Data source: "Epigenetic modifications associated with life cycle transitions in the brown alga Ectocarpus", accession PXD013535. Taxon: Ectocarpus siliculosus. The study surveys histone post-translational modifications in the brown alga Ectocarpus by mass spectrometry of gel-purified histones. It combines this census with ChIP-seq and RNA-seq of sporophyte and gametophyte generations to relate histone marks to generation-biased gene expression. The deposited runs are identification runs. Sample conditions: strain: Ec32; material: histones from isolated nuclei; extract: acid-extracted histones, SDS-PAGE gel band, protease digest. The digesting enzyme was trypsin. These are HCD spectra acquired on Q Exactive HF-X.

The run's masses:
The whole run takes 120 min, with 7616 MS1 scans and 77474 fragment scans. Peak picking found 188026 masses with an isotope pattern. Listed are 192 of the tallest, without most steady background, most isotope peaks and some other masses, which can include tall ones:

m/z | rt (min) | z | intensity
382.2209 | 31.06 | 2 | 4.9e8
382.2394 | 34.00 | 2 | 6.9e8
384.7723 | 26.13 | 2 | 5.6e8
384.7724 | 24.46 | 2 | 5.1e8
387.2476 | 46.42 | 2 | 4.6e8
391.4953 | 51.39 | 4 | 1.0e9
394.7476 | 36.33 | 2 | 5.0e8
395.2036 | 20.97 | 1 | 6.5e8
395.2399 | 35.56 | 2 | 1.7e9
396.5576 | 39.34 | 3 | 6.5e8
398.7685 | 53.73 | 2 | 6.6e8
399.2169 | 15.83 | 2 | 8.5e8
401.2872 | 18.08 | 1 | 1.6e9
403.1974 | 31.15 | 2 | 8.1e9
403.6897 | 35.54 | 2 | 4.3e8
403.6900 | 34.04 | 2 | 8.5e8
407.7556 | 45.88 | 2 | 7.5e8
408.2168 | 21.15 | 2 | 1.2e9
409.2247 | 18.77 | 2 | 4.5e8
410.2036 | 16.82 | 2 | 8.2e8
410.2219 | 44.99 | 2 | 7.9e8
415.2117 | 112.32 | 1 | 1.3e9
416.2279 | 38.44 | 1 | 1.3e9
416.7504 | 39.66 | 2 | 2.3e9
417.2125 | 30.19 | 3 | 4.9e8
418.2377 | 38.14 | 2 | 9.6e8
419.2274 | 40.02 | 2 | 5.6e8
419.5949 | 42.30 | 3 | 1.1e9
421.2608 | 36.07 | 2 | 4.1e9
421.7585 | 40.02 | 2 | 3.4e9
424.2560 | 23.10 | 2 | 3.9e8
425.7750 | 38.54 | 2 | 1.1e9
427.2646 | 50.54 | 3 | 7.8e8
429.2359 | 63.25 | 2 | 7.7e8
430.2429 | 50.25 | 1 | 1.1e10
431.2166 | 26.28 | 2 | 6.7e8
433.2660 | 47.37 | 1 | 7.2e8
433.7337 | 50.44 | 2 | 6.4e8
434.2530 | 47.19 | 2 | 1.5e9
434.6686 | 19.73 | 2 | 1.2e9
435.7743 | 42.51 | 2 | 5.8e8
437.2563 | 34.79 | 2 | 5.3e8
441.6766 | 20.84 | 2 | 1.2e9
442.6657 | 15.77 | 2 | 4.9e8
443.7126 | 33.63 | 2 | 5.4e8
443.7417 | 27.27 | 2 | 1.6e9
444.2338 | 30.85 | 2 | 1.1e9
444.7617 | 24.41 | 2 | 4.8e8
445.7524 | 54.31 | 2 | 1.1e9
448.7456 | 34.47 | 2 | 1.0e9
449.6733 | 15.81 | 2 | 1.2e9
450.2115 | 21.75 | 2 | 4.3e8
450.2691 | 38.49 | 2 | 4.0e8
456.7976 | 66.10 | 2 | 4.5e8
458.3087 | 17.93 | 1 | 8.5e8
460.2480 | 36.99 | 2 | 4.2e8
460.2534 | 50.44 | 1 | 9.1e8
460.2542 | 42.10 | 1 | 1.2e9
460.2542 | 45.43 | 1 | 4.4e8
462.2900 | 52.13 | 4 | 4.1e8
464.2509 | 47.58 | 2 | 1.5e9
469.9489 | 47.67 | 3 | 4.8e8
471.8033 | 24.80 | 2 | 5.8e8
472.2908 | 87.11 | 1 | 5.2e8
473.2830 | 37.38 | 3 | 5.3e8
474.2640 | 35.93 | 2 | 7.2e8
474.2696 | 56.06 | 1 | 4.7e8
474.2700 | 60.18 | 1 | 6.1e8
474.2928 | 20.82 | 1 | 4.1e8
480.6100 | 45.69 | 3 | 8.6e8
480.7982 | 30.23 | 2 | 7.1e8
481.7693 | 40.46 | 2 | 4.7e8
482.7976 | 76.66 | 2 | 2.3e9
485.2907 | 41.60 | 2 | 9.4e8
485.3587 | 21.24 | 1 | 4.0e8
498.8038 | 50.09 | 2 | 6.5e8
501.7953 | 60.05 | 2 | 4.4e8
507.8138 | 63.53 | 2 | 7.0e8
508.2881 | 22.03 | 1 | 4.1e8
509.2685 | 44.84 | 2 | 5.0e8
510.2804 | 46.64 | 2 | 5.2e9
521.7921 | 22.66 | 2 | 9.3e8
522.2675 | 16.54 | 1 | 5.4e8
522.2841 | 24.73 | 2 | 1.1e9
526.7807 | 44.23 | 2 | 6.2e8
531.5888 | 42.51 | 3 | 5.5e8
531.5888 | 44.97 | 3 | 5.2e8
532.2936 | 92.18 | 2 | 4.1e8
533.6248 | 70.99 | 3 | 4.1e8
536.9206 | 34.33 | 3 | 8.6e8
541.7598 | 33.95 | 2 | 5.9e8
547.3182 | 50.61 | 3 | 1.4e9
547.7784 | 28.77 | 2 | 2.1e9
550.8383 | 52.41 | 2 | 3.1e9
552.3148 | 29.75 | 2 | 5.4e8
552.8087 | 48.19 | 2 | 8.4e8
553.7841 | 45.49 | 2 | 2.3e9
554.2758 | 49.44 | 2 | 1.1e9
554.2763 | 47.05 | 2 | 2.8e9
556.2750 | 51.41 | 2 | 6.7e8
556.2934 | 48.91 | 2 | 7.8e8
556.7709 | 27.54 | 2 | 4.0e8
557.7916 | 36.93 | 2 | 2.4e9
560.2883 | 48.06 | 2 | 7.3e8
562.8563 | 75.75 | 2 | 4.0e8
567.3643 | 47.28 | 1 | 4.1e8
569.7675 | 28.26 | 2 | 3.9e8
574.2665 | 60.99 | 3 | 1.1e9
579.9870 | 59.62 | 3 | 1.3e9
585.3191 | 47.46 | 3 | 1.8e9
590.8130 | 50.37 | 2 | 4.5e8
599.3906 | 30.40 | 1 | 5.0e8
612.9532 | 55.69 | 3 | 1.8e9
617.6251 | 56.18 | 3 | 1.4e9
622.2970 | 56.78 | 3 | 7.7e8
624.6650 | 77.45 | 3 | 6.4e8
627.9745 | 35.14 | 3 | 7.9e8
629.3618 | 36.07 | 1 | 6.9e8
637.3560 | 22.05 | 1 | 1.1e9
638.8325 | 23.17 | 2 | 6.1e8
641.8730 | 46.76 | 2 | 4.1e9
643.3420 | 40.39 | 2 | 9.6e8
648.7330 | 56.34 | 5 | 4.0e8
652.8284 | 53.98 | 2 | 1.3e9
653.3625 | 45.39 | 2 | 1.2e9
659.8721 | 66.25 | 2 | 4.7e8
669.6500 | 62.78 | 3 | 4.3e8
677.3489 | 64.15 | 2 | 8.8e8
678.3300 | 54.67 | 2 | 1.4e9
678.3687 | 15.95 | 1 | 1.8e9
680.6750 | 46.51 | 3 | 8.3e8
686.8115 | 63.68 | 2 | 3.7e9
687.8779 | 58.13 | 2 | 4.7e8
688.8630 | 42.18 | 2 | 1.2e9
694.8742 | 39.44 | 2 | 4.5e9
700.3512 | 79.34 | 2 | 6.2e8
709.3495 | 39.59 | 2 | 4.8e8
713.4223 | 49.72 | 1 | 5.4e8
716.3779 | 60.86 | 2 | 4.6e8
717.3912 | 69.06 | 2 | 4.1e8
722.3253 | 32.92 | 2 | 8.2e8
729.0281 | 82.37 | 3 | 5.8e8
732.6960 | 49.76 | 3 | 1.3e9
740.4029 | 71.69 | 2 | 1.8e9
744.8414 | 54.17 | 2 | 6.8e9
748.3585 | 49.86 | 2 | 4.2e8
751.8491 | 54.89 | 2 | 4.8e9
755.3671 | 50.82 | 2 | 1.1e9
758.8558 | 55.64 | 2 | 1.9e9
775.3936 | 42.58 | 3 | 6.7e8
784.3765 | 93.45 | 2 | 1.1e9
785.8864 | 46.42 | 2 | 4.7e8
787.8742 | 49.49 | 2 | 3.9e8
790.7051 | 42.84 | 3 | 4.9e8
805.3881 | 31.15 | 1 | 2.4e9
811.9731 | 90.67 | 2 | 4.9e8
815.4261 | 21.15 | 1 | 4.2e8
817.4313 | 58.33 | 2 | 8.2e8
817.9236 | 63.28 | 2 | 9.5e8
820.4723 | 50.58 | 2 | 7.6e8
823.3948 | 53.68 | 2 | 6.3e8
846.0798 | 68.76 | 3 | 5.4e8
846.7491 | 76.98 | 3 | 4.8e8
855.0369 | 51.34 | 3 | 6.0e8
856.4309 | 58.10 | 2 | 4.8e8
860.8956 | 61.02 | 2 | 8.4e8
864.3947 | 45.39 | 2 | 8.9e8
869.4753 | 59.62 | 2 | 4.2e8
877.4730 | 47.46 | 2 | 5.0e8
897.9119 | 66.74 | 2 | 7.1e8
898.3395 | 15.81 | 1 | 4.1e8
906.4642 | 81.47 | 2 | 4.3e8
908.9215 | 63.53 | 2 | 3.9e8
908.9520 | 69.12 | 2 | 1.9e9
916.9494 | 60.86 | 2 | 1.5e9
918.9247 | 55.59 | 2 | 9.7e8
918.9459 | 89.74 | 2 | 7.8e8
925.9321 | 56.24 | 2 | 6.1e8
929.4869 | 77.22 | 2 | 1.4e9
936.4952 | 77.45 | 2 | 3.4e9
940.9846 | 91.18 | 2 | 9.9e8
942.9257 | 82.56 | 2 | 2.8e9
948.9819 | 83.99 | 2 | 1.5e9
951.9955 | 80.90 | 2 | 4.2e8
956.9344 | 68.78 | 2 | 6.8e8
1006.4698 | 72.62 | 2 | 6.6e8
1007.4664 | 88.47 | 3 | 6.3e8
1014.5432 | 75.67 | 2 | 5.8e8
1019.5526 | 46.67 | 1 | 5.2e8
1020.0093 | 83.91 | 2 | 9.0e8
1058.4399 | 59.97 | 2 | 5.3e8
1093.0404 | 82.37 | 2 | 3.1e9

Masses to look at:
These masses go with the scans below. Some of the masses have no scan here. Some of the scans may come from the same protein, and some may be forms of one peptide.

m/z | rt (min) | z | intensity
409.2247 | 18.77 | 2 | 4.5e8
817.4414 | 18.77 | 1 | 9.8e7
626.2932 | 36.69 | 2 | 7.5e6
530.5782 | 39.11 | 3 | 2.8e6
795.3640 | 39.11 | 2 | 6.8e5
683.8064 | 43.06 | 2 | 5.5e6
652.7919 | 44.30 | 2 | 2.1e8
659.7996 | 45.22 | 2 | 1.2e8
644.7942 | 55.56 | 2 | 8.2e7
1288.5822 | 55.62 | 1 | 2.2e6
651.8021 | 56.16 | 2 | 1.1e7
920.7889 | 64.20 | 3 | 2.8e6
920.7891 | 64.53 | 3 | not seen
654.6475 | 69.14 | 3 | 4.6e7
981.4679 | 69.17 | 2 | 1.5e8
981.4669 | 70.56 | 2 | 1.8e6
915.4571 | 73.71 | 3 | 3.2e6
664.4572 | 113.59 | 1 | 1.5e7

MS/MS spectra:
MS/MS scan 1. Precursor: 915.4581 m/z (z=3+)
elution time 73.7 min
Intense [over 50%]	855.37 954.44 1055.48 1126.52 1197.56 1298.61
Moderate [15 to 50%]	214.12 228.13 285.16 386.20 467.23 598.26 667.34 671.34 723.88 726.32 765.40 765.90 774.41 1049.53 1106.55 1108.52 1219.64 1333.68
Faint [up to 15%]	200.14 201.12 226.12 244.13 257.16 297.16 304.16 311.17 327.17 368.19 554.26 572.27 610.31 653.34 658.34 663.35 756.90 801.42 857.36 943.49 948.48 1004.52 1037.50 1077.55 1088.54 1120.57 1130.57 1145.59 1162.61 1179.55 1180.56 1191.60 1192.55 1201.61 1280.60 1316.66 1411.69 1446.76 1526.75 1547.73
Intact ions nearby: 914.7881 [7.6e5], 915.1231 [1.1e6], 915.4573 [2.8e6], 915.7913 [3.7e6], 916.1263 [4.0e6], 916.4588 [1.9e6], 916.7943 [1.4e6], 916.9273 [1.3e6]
Ion assignments:
- 200.14: internal LN-28
- 201.12: internal TV
- 214.12: b3
- 226.12: internal AAT-18
- 228.13: internal LN
- 244.13: internal AAT
- 257.16: a4
- 285.16: b4
- 304.16: y2
- 368.19: b5-18
- 386.20: b5
- 467.23: y3
- 554.26: b7-18
- 572.27: b7
- 598.26: y4
- 658.34: b14-18(2+)
- 667.34: b14(2+)
- 671.34: b8
- 723.88: b15(2+)
- 726.32: y5
- 765.40: b16-18(2+)
- 765.90: b16-17(2+)
- 774.41: b16(2+)
- 801.42: b17-17(2+)
- 855.37: y6
- 943.49: b11
- 954.44: y7
- 1055.48: y8
- 1088.54: b12-18
- 1106.55: b12
- 1108.52: y9-18
- 1126.52: y9
- 1130.57: b23-18(2+)
- 1179.55: y10-18
- 1180.56: y10-18 M+1
- 1197.56: y10
- 1219.64: b13
- 1280.60: y11-18
- 1298.61: y11
- 1316.66: b14-17
- 1333.68: b14
- 1411.69: y12
- 1446.76: b15
Proposed sequence: AAAATGEVKGSYLNITAATVEQMYER 99%
Protein: Ribulose bisphosphate carboxylase large chain (rbcL, D1J7D6)

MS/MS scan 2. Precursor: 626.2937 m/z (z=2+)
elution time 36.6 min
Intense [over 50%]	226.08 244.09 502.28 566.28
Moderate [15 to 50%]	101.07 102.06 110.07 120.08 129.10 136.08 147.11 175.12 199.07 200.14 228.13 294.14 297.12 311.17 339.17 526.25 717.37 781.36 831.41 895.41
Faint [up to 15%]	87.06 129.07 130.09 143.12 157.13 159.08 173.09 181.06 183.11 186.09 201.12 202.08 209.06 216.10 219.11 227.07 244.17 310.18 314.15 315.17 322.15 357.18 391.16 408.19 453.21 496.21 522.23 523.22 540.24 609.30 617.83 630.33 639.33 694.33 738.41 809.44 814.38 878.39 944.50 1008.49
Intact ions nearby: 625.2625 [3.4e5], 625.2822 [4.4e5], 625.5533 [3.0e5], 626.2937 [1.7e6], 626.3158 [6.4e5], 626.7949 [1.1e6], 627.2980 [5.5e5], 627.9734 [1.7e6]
Ion assignments:
- 87.06: Imm-N
- 101.07: Imm-Q
- 102.06: a1
- 120.08: Imm-F
- 175.12: y1
- 200.14: internal NI-28
- 202.08: internal NS
- 216.10: a2
- 226.08: b2-18
- 227.07: b2-17
- 228.13: internal NI
- 244.09: b2
- 315.17: internal INS
- 322.15: y2
- 339.17: b3-18
- 357.18: b3
- 453.21: b4-18
- 502.28: y4-64
- 540.24: b5-18
- 566.28: y4
- 630.33: y5-64
- 694.33: y5
- 717.37: y6-64
- 781.36: y6
- 831.41: y7-64
- 878.39: y7-17
- 895.41: y7
- 944.50: y8-64
- 1008.49: y8
Proposed sequence: ENINSQPFM[+15.9949]R 98%
Protein: Ribulose bisphosphate carboxylase large chain (rbcL, D1J7D6)

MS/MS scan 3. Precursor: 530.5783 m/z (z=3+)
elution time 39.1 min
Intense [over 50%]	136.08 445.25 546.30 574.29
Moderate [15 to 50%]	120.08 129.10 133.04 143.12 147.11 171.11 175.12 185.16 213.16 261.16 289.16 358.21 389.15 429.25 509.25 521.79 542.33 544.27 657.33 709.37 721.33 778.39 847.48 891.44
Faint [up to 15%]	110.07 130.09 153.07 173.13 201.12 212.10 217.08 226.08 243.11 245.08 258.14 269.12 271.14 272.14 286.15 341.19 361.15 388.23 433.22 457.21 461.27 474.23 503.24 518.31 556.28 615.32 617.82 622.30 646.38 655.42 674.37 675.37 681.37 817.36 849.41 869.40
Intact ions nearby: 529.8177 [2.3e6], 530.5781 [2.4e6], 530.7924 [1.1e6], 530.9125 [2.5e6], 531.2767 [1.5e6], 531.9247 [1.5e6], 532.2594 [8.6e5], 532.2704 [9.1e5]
Ion assignments:
- 120.08: Imm-F
- 133.04: Imm-C(cam)
- 136.08: Imm-Y
- 175.12: y1
- 269.12: b2-17
- 271.14: internal GVN
- 272.14: y2-17
- 286.15: b2
- 289.16: y2
- 388.23: y3
- 433.22: b3
- 445.25: y4
- 509.25: precursor-64(3+)
- 518.31: a4
- 546.30: b4
- 556.28: y5-18
- 574.29: y5
- 657.33: y6-64
- 681.37: a5
- 709.37: b5
- 721.33: y6
- 817.36: y7-64
- 869.40: b6
Proposed sequence: ERFLYC[+57.0215]M[+15.9949]EGVNR 99%
Protein: Ribulose bisphosphate carboxylase large chain (rbcL, D1J7D6)
Likely also present: GLSEDVSINK (2+), giving y1 147.11, b2 171.11, b3 258.14, y2 261.16, y4 461.27, y6 675.37, y8 891.44

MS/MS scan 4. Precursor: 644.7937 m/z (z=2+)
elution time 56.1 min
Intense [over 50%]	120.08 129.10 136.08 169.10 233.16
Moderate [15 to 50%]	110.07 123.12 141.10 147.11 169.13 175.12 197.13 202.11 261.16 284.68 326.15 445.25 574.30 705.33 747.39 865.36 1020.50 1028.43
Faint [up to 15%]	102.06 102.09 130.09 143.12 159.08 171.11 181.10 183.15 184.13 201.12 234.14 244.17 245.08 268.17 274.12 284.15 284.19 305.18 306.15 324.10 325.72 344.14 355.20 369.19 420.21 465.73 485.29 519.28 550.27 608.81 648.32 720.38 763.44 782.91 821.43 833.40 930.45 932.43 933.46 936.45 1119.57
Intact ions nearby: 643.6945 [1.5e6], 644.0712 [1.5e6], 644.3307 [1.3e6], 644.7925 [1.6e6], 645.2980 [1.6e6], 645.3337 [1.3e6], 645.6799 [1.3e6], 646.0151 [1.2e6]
Against scan 3, the neutral mass is about 301.14 Da lighter. Shared peaks include scan 3's y1, y4 and y5.
Ion assignments:
- 102.06: Imm-E
- 120.08: Imm-F
- 136.08: Imm-Y
- 175.12: y1
- 233.16: a2
- 261.16: b2
- 445.25: y4
- 574.30: y5
- 705.33: y6
- 865.36: y7
- 1028.43: y8
Proposed sequence: FLYC[+57.0215]MEGVNR 99%
Protein: Ribulose bisphosphate carboxylase large chain (rbcL, D1J7D6)

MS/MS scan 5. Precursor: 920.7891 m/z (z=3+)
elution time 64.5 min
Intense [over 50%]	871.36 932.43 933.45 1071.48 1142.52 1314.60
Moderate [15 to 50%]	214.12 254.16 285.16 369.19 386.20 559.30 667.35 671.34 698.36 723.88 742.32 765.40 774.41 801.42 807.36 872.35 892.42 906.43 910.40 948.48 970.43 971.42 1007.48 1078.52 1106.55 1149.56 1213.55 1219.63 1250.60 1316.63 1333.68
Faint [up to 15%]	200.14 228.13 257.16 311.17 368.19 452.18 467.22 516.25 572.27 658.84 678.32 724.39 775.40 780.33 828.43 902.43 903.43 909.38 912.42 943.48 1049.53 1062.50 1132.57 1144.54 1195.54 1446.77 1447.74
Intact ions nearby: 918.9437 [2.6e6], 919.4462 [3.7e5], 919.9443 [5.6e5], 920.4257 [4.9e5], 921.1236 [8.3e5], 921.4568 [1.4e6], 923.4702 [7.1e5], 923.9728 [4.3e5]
Relative to scan 1, the neutral mass is about 15.99 Da heavier. Shared peaks include scan 1's b12, b13, b14, b14(2+), b15, b15(2+), b16(2+) and y3. Shifted by that mass: that scan's y5 to 742.32, y6 to 871.36, y7 to 970.43, y8 to 1071.48, y9 to 1142.52.
Ion assignments:
- 200.14: internal LN-28
- 214.12: b3
- 228.13: internal LN
- 257.16: a4
- 285.16: b4
- 368.19: b5-18
- 386.20: b5
- 467.22: y3
- 572.27: b7
- 667.35: b14(2+)
- 671.34: b8
- 678.32: y5-64
- 723.88: b15(2+)
- 742.32: y5
- 765.40: b16-18(2+)
- 774.41: b16(2+)
- 807.36: y6-64
- 871.36: y6
- 906.43: y7-64
- 943.48: b11
- 970.43: y7
- 1007.48: y8-64
- 1071.48: y8
- 1078.52: y9-64
- 1106.55: b12
- 1142.52: y9
- 1149.56: y10-64
- 1195.54: y10-18
- 1213.55: y10
- 1219.63: b13
- 1250.60: y11-64
- 1314.60: y11
- 1333.68: b14
- 1446.77: b15
Proposed sequence: AAAATGEVKGSYLNITAATVEQM[+15.9949]YER 99%
Protein: Ribulose bisphosphate carboxylase large chain (rbcL, D1J7D6)

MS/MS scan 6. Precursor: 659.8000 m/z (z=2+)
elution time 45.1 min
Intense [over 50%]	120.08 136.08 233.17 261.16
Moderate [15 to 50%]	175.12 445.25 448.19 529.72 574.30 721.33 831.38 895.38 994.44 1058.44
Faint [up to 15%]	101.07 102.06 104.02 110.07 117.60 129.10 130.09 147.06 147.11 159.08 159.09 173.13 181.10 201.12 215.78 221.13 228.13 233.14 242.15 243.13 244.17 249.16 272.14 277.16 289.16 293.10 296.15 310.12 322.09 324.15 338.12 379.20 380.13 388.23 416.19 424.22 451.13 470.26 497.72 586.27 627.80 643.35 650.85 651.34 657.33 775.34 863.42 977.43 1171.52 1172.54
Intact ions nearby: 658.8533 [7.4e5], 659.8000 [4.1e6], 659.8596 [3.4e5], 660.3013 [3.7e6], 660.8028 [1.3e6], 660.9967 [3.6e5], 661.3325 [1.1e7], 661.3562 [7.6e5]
Compared with scan 4, this peptide measures about 30.01 Da heavier. Recurring here: scan 4's b2, y1, y4 and y5. Moved by the same mass: scan 4's y7 to 895.38, y8 to 1058.44.
Ion assignments:
- 102.06: Imm-E
- 120.08: Imm-F
- 136.08: Imm-Y
- 175.12: y1
- 233.17: a2
- 249.16: internal LY-28
- 261.16: b2
- 272.14: y2-17
- 277.16: internal LY
- 289.16: y2
- 310.12: internal YC[+71.0371]-28
- 322.09: internal C[+71.0371]M[+15.9949]
- 338.12: internal YC[+71.0371]
- 388.23: y3
- 416.19: y7-64(2+)
- 424.22: b3
- 445.25: y4
- 448.19: y7(2+)
- 451.13: internal C[+71.0371]M[+15.9949]E
- 497.72: y8-64(2+)
- 529.72: y8(2+)
- 574.30: y5
- 586.27: y9(2+)
- 627.80: precursor-64(2+)
- 657.33: y6-64
- 721.33: y6
- 831.38: y7-64
- 895.38: y7
- 994.44: y8-64
- 1058.44: y8
- 1171.52: y9
Proposed sequence: FLYC[+71.0371]M[+15.9949]EGVNR 90%
Protein: Ribulose bisphosphate carboxylase large chain (rbcL, D1J7D6)

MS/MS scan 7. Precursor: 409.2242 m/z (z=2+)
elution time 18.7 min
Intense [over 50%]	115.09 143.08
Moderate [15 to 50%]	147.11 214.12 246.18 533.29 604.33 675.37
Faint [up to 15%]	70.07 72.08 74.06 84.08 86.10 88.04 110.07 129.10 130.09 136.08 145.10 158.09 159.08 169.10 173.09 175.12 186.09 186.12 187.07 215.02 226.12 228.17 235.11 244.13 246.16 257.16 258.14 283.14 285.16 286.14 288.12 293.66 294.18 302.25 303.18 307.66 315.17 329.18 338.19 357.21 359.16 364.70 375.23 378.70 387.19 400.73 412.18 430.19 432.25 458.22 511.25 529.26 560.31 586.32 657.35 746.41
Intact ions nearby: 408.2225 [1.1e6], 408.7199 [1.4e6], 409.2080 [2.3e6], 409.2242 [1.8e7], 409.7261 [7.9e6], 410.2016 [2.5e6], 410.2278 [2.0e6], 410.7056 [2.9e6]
Ion assignments:
- 72.08: Imm-V
- 74.06: Imm-T
- 84.08: Imm-K-17
- 115.09: a2
- 129.10: y1-18
- 130.09: y1-17
- 143.08: b2
- 145.10: internal AT-28
- 147.11: y1
- 159.08: internal TG
- 173.09: internal AT
- 186.12: a3
- 187.07: internal GE
- 214.12: b3
- 226.12: internal AAT-18
- 228.17: y2-18
- 244.13: internal AAT
- 246.18: y2
- 257.16: a4
- 258.14: y5-18(2+)
- 285.16: b4
- 286.14: internal GEV
- 288.12: internal TGE
- 293.66: y6-18(2+)
- 315.17: internal AAAT
- 329.18: y7-18(2+)
- 338.19: y7(2+)
- 357.21: y3-18
- 359.16: internal ATGE
- 364.70: y8-18(2+)
- 375.23: y3
- 387.19: internal TGEV
- 432.25: y4
- 533.29: y5
- 586.32: y6-18
- 604.33: y6
- 657.35: y7-18
- 675.37: y7
- 746.41: y8
Proposed sequence: AAAATGEVK 99%
Protein: Ribulose bisphosphate carboxylase large chain (rbcL, D1J7D6)

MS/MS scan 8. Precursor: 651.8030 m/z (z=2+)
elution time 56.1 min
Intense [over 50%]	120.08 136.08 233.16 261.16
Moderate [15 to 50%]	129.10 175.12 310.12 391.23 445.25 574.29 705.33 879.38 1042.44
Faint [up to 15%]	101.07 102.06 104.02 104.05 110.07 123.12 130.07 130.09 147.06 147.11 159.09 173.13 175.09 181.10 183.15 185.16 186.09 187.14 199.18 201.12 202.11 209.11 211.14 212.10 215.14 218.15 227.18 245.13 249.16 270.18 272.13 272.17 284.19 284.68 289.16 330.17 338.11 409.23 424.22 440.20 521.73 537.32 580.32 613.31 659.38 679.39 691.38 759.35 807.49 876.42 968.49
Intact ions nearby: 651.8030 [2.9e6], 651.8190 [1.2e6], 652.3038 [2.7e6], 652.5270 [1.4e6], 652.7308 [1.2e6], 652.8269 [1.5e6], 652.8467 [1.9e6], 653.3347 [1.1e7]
Relative to scan 4, the neutral mass is about 14.02 Da heavier. The peaks in common include scan 4's b2, y1, y4, y5 and y6. Shifted by that mass: that scan's y7 to 879.38, y8 to 1042.44.
Ion assignments:
- 102.06: Imm-E
- 104.05: Imm-M
- 120.08: Imm-F
- 136.08: Imm-Y
- 175.12: y1
- 233.16: a2
- 261.16: b2
- 272.13: y2-17
- 289.16: y2
- 424.22: b3
- 440.20: y7(2+)
- 445.25: y4
- 521.73: y8(2+)
- 574.29: y5
- 705.33: y6
- 879.38: y7
- 1042.44: y8
Proposed sequence: FLYC[+71.0371]MEGVNR 90%
Protein: Ribulose bisphosphate carboxylase large chain (rbcL, D1J7D6)

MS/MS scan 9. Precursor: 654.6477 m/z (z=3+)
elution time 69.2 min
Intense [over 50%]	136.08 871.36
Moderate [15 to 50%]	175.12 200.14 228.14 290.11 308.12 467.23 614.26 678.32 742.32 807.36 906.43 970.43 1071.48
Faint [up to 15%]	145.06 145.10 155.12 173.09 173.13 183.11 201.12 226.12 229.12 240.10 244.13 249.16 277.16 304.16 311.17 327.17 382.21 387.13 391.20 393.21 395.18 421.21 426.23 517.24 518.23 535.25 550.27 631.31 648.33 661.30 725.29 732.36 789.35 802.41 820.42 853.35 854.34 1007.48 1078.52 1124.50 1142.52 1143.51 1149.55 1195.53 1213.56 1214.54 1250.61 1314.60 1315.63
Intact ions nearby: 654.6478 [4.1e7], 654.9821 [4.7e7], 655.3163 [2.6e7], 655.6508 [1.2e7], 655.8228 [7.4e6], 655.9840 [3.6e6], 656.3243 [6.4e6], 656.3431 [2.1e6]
Relative to scan 5, the neutral mass is about 798.42 Da lighter. Shared peaks include scan 5's y3, y5, y6, y7, y8, y9, y10 and y11. Moved by the same mass: that scan's b11 to 145.06 (b2 here), b12 to 308.12 (b3 here), b13 to 421.21 (b4 here), b14 to 535.25 (b5 here), b15 to 648.33 (b6 here).
Ion assignments:
- 136.08: Imm-Y
- 145.06: b2
- 145.10: internal TA-28
- 173.09: internal TA
- 173.13: internal TV-28
- 175.12: y1
- 183.11: internal TV-18
- 200.14: internal LN-28
- 201.12: internal TV
- 226.12: internal TAA-18
- 228.14: internal LN
- 229.12: internal VE
- 244.13: internal TAA
- 249.16: internal YL-28
- 277.16: internal YL
- 290.11: b3-18
- 304.16: y2
- 308.12: b3
- 391.20: internal YLN
- 393.21: a4
- 421.21: b4
- 467.23: y3
- 517.24: b5-18
- 518.23: b5-17
- 535.25: b5
- 550.27: y4-64
- 614.26: y4
- 631.31: b6-17
- 648.33: b6
- 678.32: y5-64
- 725.29: y5-17
- 732.36: b7-17
- 742.32: y5
- 802.41: b8-18
- 807.36: y6-64
- 820.42: b8
- 853.35: y6-18
- 854.34: y6-17
- 871.36: y6
- 906.43: y7-64
- 970.43: y7
- 1007.48: y8-64
- 1071.48: y8
- 1078.52: y9-64
- 1124.50: y9-18
- 1142.52: y9
- 1149.55: y10-64
- 1195.53: y10-18
- 1213.56: y10
- 1250.61: y11-64
- 1314.60: y11
Proposed sequence: GSYLNITAATVEQM[+15.9949]YER 99%
Protein: Ribulose bisphosphate carboxylase large chain (rbcL, D1J7D6)

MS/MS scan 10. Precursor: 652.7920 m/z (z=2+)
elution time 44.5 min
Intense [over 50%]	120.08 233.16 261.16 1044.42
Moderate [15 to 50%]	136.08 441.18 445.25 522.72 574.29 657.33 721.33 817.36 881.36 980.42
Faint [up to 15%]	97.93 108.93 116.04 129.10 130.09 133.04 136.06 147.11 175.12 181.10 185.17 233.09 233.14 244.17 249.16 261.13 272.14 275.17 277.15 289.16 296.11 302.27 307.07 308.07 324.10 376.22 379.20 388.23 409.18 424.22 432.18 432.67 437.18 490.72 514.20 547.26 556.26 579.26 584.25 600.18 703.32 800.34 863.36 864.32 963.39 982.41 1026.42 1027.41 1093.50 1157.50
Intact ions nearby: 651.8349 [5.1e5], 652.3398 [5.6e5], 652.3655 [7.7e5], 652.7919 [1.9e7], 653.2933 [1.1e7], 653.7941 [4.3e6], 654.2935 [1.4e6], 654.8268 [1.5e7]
Against scan 6, the neutral mass is about 14.02 Da lighter. The peaks in common include scan 6's b2, b3, y1, y2, y3, y4, y5 and y6. Moved by the same mass, divided by the ion's charge: scan 6's y7 to 881.36, y7(2+) to 441.18, y8 to 1044.42, y8(2+) to 522.72, y9(2+) to 579.26.
Ion assignments:
- 120.08: Imm-F
- 133.04: Imm-C(cam)
- 136.08: Imm-Y
- 175.12: y1
- 233.16: a2
- 249.16: internal LY-28
- 261.16: b2
- 272.14: y2-17
- 277.15: internal LY
- 289.16: y2
- 296.11: internal YC[+57.0215]-28
- 308.07: internal C[+57.0215]M[+15.9949]
- 324.10: internal YC[+57.0215]
- 388.23: y3
- 409.18: y7-64(2+)
- 424.22: b3
- 432.18: y7-18(2+)
- 432.67: y7-17(2+)
- 437.18: internal LYC[+57.0215]
- 441.18: y7(2+)
- 445.25: y4
- 490.72: y8-64(2+)
- 514.20: y8-17(2+)
- 522.72: y8(2+)
- 547.26: y9-64(2+)
- 574.29: y5
- 579.26: y9(2+)
- 584.25: b4
- 600.18: internal YC[+57.0215]M[+15.9949]E
- 657.33: y6-64
- 703.32: y6-18
- 721.33: y6
- 817.36: y7-64
- 863.36: y7-18
- 881.36: y7
- 980.42: y8-64
- 1026.42: y8-18
- 1044.42: y8
Proposed sequence: FLYC[+57.0215]M[+15.9949]EGVNR 99%
Protein: Ribulose bisphosphate carboxylase large chain (rbcL, D1J7D6)

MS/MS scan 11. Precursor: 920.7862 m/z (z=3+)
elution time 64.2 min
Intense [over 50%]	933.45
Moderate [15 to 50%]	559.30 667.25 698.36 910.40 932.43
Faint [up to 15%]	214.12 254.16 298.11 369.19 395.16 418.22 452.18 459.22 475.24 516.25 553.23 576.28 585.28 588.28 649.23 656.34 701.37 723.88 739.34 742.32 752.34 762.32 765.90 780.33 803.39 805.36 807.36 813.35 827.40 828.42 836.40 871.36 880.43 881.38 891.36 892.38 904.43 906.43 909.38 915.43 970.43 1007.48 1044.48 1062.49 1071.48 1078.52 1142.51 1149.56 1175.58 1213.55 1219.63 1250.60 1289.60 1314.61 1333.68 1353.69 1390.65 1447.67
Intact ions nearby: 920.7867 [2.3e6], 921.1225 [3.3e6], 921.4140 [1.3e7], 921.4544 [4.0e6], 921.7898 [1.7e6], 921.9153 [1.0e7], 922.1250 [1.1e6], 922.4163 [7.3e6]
Same precursor as scan 5 and at about the same time. Shared peaks include that scan's b15(2+), y5, y6, y7, y8, y9, y10 and y11.
Ion assignments:
- 214.12: b3
- 723.88: b15(2+)
- 742.32: y5
- 807.36: y6-64
- 871.36: y6
- 906.43: y7-64
- 970.43: y7
- 1007.48: y8-64
- 1071.48: y8
- 1078.52: y9-64
- 1142.51: y9
- 1149.56: y10-64
- 1213.55: y10
- 1219.63: b13
- 1250.60: y11-64
- 1314.61: y11
- 1333.68: b14
Proposed sequence: AAAATGEVKGSYLNITAATVEQM[+15.9949]YER 90%
Protein: Ribulose bisphosphate carboxylase large chain (rbcL, D1J7D6)

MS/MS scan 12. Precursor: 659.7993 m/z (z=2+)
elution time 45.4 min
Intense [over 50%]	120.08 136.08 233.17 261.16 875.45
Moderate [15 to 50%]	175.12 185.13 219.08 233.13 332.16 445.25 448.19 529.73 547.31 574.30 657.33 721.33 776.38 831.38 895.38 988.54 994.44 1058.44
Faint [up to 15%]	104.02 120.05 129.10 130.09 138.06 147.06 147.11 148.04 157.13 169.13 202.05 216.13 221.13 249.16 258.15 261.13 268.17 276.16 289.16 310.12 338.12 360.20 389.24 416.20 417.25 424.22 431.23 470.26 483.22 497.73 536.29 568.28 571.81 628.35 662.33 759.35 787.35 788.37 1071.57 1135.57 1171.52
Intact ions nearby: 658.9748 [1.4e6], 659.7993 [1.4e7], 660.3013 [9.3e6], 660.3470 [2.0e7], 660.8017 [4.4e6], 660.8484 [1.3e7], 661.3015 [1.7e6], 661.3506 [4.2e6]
The same precursor as scan 6 and at about the same time. The peaks in common include that scan's y4, y5, y6, y7, y7(2+), y8, y8(2+) and y9.
Ion assignments:
- 120.08: Imm-F
- 136.08: Imm-Y
- 175.12: y1
- 233.17: a2
- 261.16: b2
- 289.16: y2
- 310.12: internal YC[+71.0371]-28
- 338.12: internal YC[+71.0371]
- 424.22: b3
- 445.25: y4
- 448.19: y7(2+)
- 497.73: y8-64(2+)
- 529.73: y8(2+)
- 574.30: y5
- 657.33: y6-64
- 721.33: y6
- 831.38: y7-64
- 895.38: y7
- 994.44: y8-64
- 1058.44: y8
- 1171.52: y9
Proposed sequence: FLYC[+71.0371]M[+15.9949]EGVNR 90%
Protein: Ribulose bisphosphate carboxylase large chain (rbcL, D1J7D6)

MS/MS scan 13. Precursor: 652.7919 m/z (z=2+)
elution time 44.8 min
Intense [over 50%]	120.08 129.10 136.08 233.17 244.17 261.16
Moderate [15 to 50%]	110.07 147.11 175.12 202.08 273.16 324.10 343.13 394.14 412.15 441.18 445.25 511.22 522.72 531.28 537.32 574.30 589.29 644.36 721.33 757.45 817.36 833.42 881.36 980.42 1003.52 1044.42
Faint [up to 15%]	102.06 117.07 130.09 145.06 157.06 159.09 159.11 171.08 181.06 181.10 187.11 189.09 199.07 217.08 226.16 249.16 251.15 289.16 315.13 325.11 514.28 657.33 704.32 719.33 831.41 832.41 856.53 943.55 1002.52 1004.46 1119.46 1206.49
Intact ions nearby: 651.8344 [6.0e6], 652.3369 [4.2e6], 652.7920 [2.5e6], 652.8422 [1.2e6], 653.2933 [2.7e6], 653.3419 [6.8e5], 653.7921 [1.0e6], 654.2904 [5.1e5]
Same precursor as scan 10 and at about the same time. Recurring here: that scan's y2, y4, y5, y6, y7, y7(2+), y8 and y8(2+).
Ion assignments:
- 102.06: Imm-E
- 120.08: Imm-F
- 136.08: Imm-Y
- 175.12: y1
- 233.17: a2
- 261.16: b2
- 289.16: y2
- 441.18: y7(2+)
- 445.25: y4
- 522.72: y8(2+)
- 574.30: y5
- 657.33: y6-64
- 721.33: y6
- 817.36: y7-64
- 881.36: y7
- 980.42: y8-64
- 1044.42: y8
Proposed sequence: FLYC[+57.0215]M[+15.9949]EGVNR 99%
Protein: Ribulose bisphosphate carboxylase large chain (rbcL, D1J7D6)
Likely also present: ESGSSVLITADPK (2+), giving y1 147.11, b2 217.08, y2 244.17, y5 531.28, y6 644.36, y7 757.45, y9 943.55

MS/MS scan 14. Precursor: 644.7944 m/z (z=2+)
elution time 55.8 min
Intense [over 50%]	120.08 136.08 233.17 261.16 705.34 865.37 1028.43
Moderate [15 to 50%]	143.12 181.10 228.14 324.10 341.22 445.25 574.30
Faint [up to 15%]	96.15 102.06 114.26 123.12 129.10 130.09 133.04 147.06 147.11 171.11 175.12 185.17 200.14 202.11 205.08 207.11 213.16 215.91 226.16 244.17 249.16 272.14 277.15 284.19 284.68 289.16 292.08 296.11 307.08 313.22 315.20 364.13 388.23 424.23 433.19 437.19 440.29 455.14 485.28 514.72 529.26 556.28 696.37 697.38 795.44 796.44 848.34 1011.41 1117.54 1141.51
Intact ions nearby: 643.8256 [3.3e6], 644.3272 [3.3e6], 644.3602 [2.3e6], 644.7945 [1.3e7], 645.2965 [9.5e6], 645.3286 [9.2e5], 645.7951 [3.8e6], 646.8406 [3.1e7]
The same precursor as scan 4 and at about the same time. Recurring here: that scan's b2, y1, y4, y5, y6, y7 and y8.
Ion assignments:
- 102.06: Imm-E
- 120.08: Imm-F
- 133.04: Imm-C(cam)
- 136.08: Imm-Y
- 175.12: y1
- 233.17: a2
- 249.16: internal LY-28
- 261.16: b2
- 272.14: y2-17
- 277.15: internal LY
- 289.16: y2
- 292.08: internal C[+57.0215]M
- 296.11: internal YC[+57.0215]-28
- 324.10: internal YC[+57.0215]
- 388.23: y3
- 433.19: y7(2+)
- 437.19: internal LYC[+57.0215]
- 445.25: y4
- 455.14: internal YC[+57.0215]M
- 514.72: y8(2+)
- 574.30: y5
- 705.34: y6
- 848.34: y7-17
- 865.37: y7
- 1011.41: y8-17
- 1028.43: y8
- 1141.51: y9
Proposed sequence: FLYC[+57.0215]MEGVNR 99%
Protein: Ribulose bisphosphate carboxylase large chain (rbcL, D1J7D6)

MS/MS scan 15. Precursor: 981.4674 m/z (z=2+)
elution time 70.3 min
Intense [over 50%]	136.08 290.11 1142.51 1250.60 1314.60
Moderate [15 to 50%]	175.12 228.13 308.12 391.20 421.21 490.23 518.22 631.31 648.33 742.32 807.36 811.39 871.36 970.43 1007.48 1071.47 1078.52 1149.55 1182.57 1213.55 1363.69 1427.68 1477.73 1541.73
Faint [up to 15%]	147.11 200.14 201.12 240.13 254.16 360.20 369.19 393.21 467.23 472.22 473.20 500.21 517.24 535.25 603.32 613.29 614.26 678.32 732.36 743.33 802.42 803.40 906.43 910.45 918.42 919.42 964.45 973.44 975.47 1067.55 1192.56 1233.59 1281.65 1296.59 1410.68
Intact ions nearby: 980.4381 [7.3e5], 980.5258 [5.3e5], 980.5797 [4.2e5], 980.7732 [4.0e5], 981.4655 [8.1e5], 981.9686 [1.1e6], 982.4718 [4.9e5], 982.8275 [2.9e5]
Same neutral mass as scan 9, at another charge. The peaks in common include scan 9's y4, y5, y6, y7, y8, y9, y10 and y11.
Ion assignments:
- 136.08: Imm-Y
- 175.12: y1
- 200.14: internal LN-28
- 201.12: internal TV
- 228.13: internal LN
- 290.11: b3-18
- 308.12: b3
- 393.21: a4
- 421.21: b4
- 467.23: y3
- 517.24: b5-18
- 518.22: b5-17
- 535.25: b5
- 614.26: y4
- 631.31: b6-17
- 648.33: b6
- 678.32: y5-64
- 732.36: b7-17
- 742.32: y5
- 802.42: b8-18
- 803.40: b8-17
- 807.36: y6-64
- 871.36: y6
- 906.43: y7-64
- 970.43: y7
- 975.47: b10-17
- 1007.48: y8-64
- 1071.47: y8
- 1078.52: y9-64
- 1142.51: y9
- 1149.55: y10-64
- 1213.55: y10
- 1250.60: y11-64
- 1296.59: y11-18
- 1314.60: y11
- 1363.69: y12-64
- 1427.68: y12
- 1477.73: y13-64
- 1541.73: y13
Proposed sequence: GSYLNITAATVEQM[+15.9949]YER 99%
Protein: Ribulose bisphosphate carboxylase large chain (rbcL, D1J7D6)

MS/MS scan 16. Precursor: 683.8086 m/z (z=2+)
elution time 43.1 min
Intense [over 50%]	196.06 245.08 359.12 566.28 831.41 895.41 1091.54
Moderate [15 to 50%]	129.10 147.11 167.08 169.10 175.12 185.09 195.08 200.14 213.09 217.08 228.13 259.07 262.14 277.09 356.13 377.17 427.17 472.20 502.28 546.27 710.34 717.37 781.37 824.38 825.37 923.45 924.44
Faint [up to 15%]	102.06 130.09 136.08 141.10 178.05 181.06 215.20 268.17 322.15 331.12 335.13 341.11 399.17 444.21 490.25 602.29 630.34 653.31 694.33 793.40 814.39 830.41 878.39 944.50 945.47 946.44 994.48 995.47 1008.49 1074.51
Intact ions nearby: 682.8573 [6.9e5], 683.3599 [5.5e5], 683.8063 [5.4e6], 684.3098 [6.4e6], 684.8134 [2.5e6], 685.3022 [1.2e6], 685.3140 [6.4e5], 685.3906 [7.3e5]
Compared with scan 2, the neutral mass is about 115.03 Da heavier. The peaks in common include that scan's y1, y2, y4, y5, y6, y7 and y8. Shifted by that mass: that scan's b2 to 359.12 (b3 here), b3 to 472.20 (b4 here).
Ion assignments:
- 102.06: Imm-E
- 175.12: y1
- 217.08: a2
- 245.08: b2
- 322.15: y2
- 331.12: a3
- 341.11: b3-18
- 359.12: b3
- 444.21: a4
- 472.20: b4
- 502.28: y4-64
- 566.28: y4
- 630.34: y5-64
- 694.33: y5
- 717.37: y6-64
- 781.37: y6
- 831.41: y7-64
- 878.39: y7-17
- 895.41: y7
- 944.50: y8-64
- 1008.49: y8
Proposed sequence: DENINSQPFM[+15.9949]R 98%
Protein: Ribulose bisphosphate carboxylase large chain (rbcL, D1J7D6)

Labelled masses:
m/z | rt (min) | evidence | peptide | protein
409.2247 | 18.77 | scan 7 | AAAATGEVK | rbcL
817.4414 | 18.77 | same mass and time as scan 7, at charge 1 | AAAATGEVK | rbcL
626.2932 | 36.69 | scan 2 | ENINSQPFM[+15.9949]R | rbcL
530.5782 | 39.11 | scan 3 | ERFLYC[+57.0215]M[+15.9949]EGVNR | rbcL
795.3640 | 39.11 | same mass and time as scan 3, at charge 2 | ERFLYC[+57.0215]M[+15.9949]EGVNR | rbcL
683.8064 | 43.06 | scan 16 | DENINSQPFM[+15.9949]R | rbcL
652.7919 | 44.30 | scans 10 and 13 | FLYC[+57.0215]M[+15.9949]EGVNR | rbcL
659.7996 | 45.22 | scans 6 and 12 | FLYC[+71.0371]M[+15.9949]EGVNR | rbcL
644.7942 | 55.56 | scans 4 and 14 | FLYC[+57.0215]MEGVNR | rbcL
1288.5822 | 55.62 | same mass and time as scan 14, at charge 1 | FLYC[+57.0215]MEGVNR | rbcL
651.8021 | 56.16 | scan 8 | FLYC[+71.0371]MEGVNR | rbcL
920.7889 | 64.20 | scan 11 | AAAATGEVKGSYLNITAATVEQM[+15.9949]YER | rbcL
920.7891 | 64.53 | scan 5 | AAAATGEVKGSYLNITAATVEQM[+15.9949]YER | rbcL
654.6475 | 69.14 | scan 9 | GSYLNITAATVEQM[+15.9949]YER | rbcL
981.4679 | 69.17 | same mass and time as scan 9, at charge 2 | GSYLNITAATVEQM[+15.9949]YER | rbcL
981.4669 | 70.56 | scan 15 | GSYLNITAATVEQM[+15.9949]YER | rbcL
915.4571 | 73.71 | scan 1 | AAAATGEVKGSYLNITAATVEQMYER | rbcL
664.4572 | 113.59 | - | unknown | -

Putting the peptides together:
- Scans 1, 2, 3, 4, 5, 6, 7, 8, 9, 10, 11, 12, 13, 14, 15 and 16: 7 peptides of Ribulose bisphosphate carboxylase large chain (rbcL, D1J7D6). These scans cover residues 207-217 and 220-257 of its 488 residues.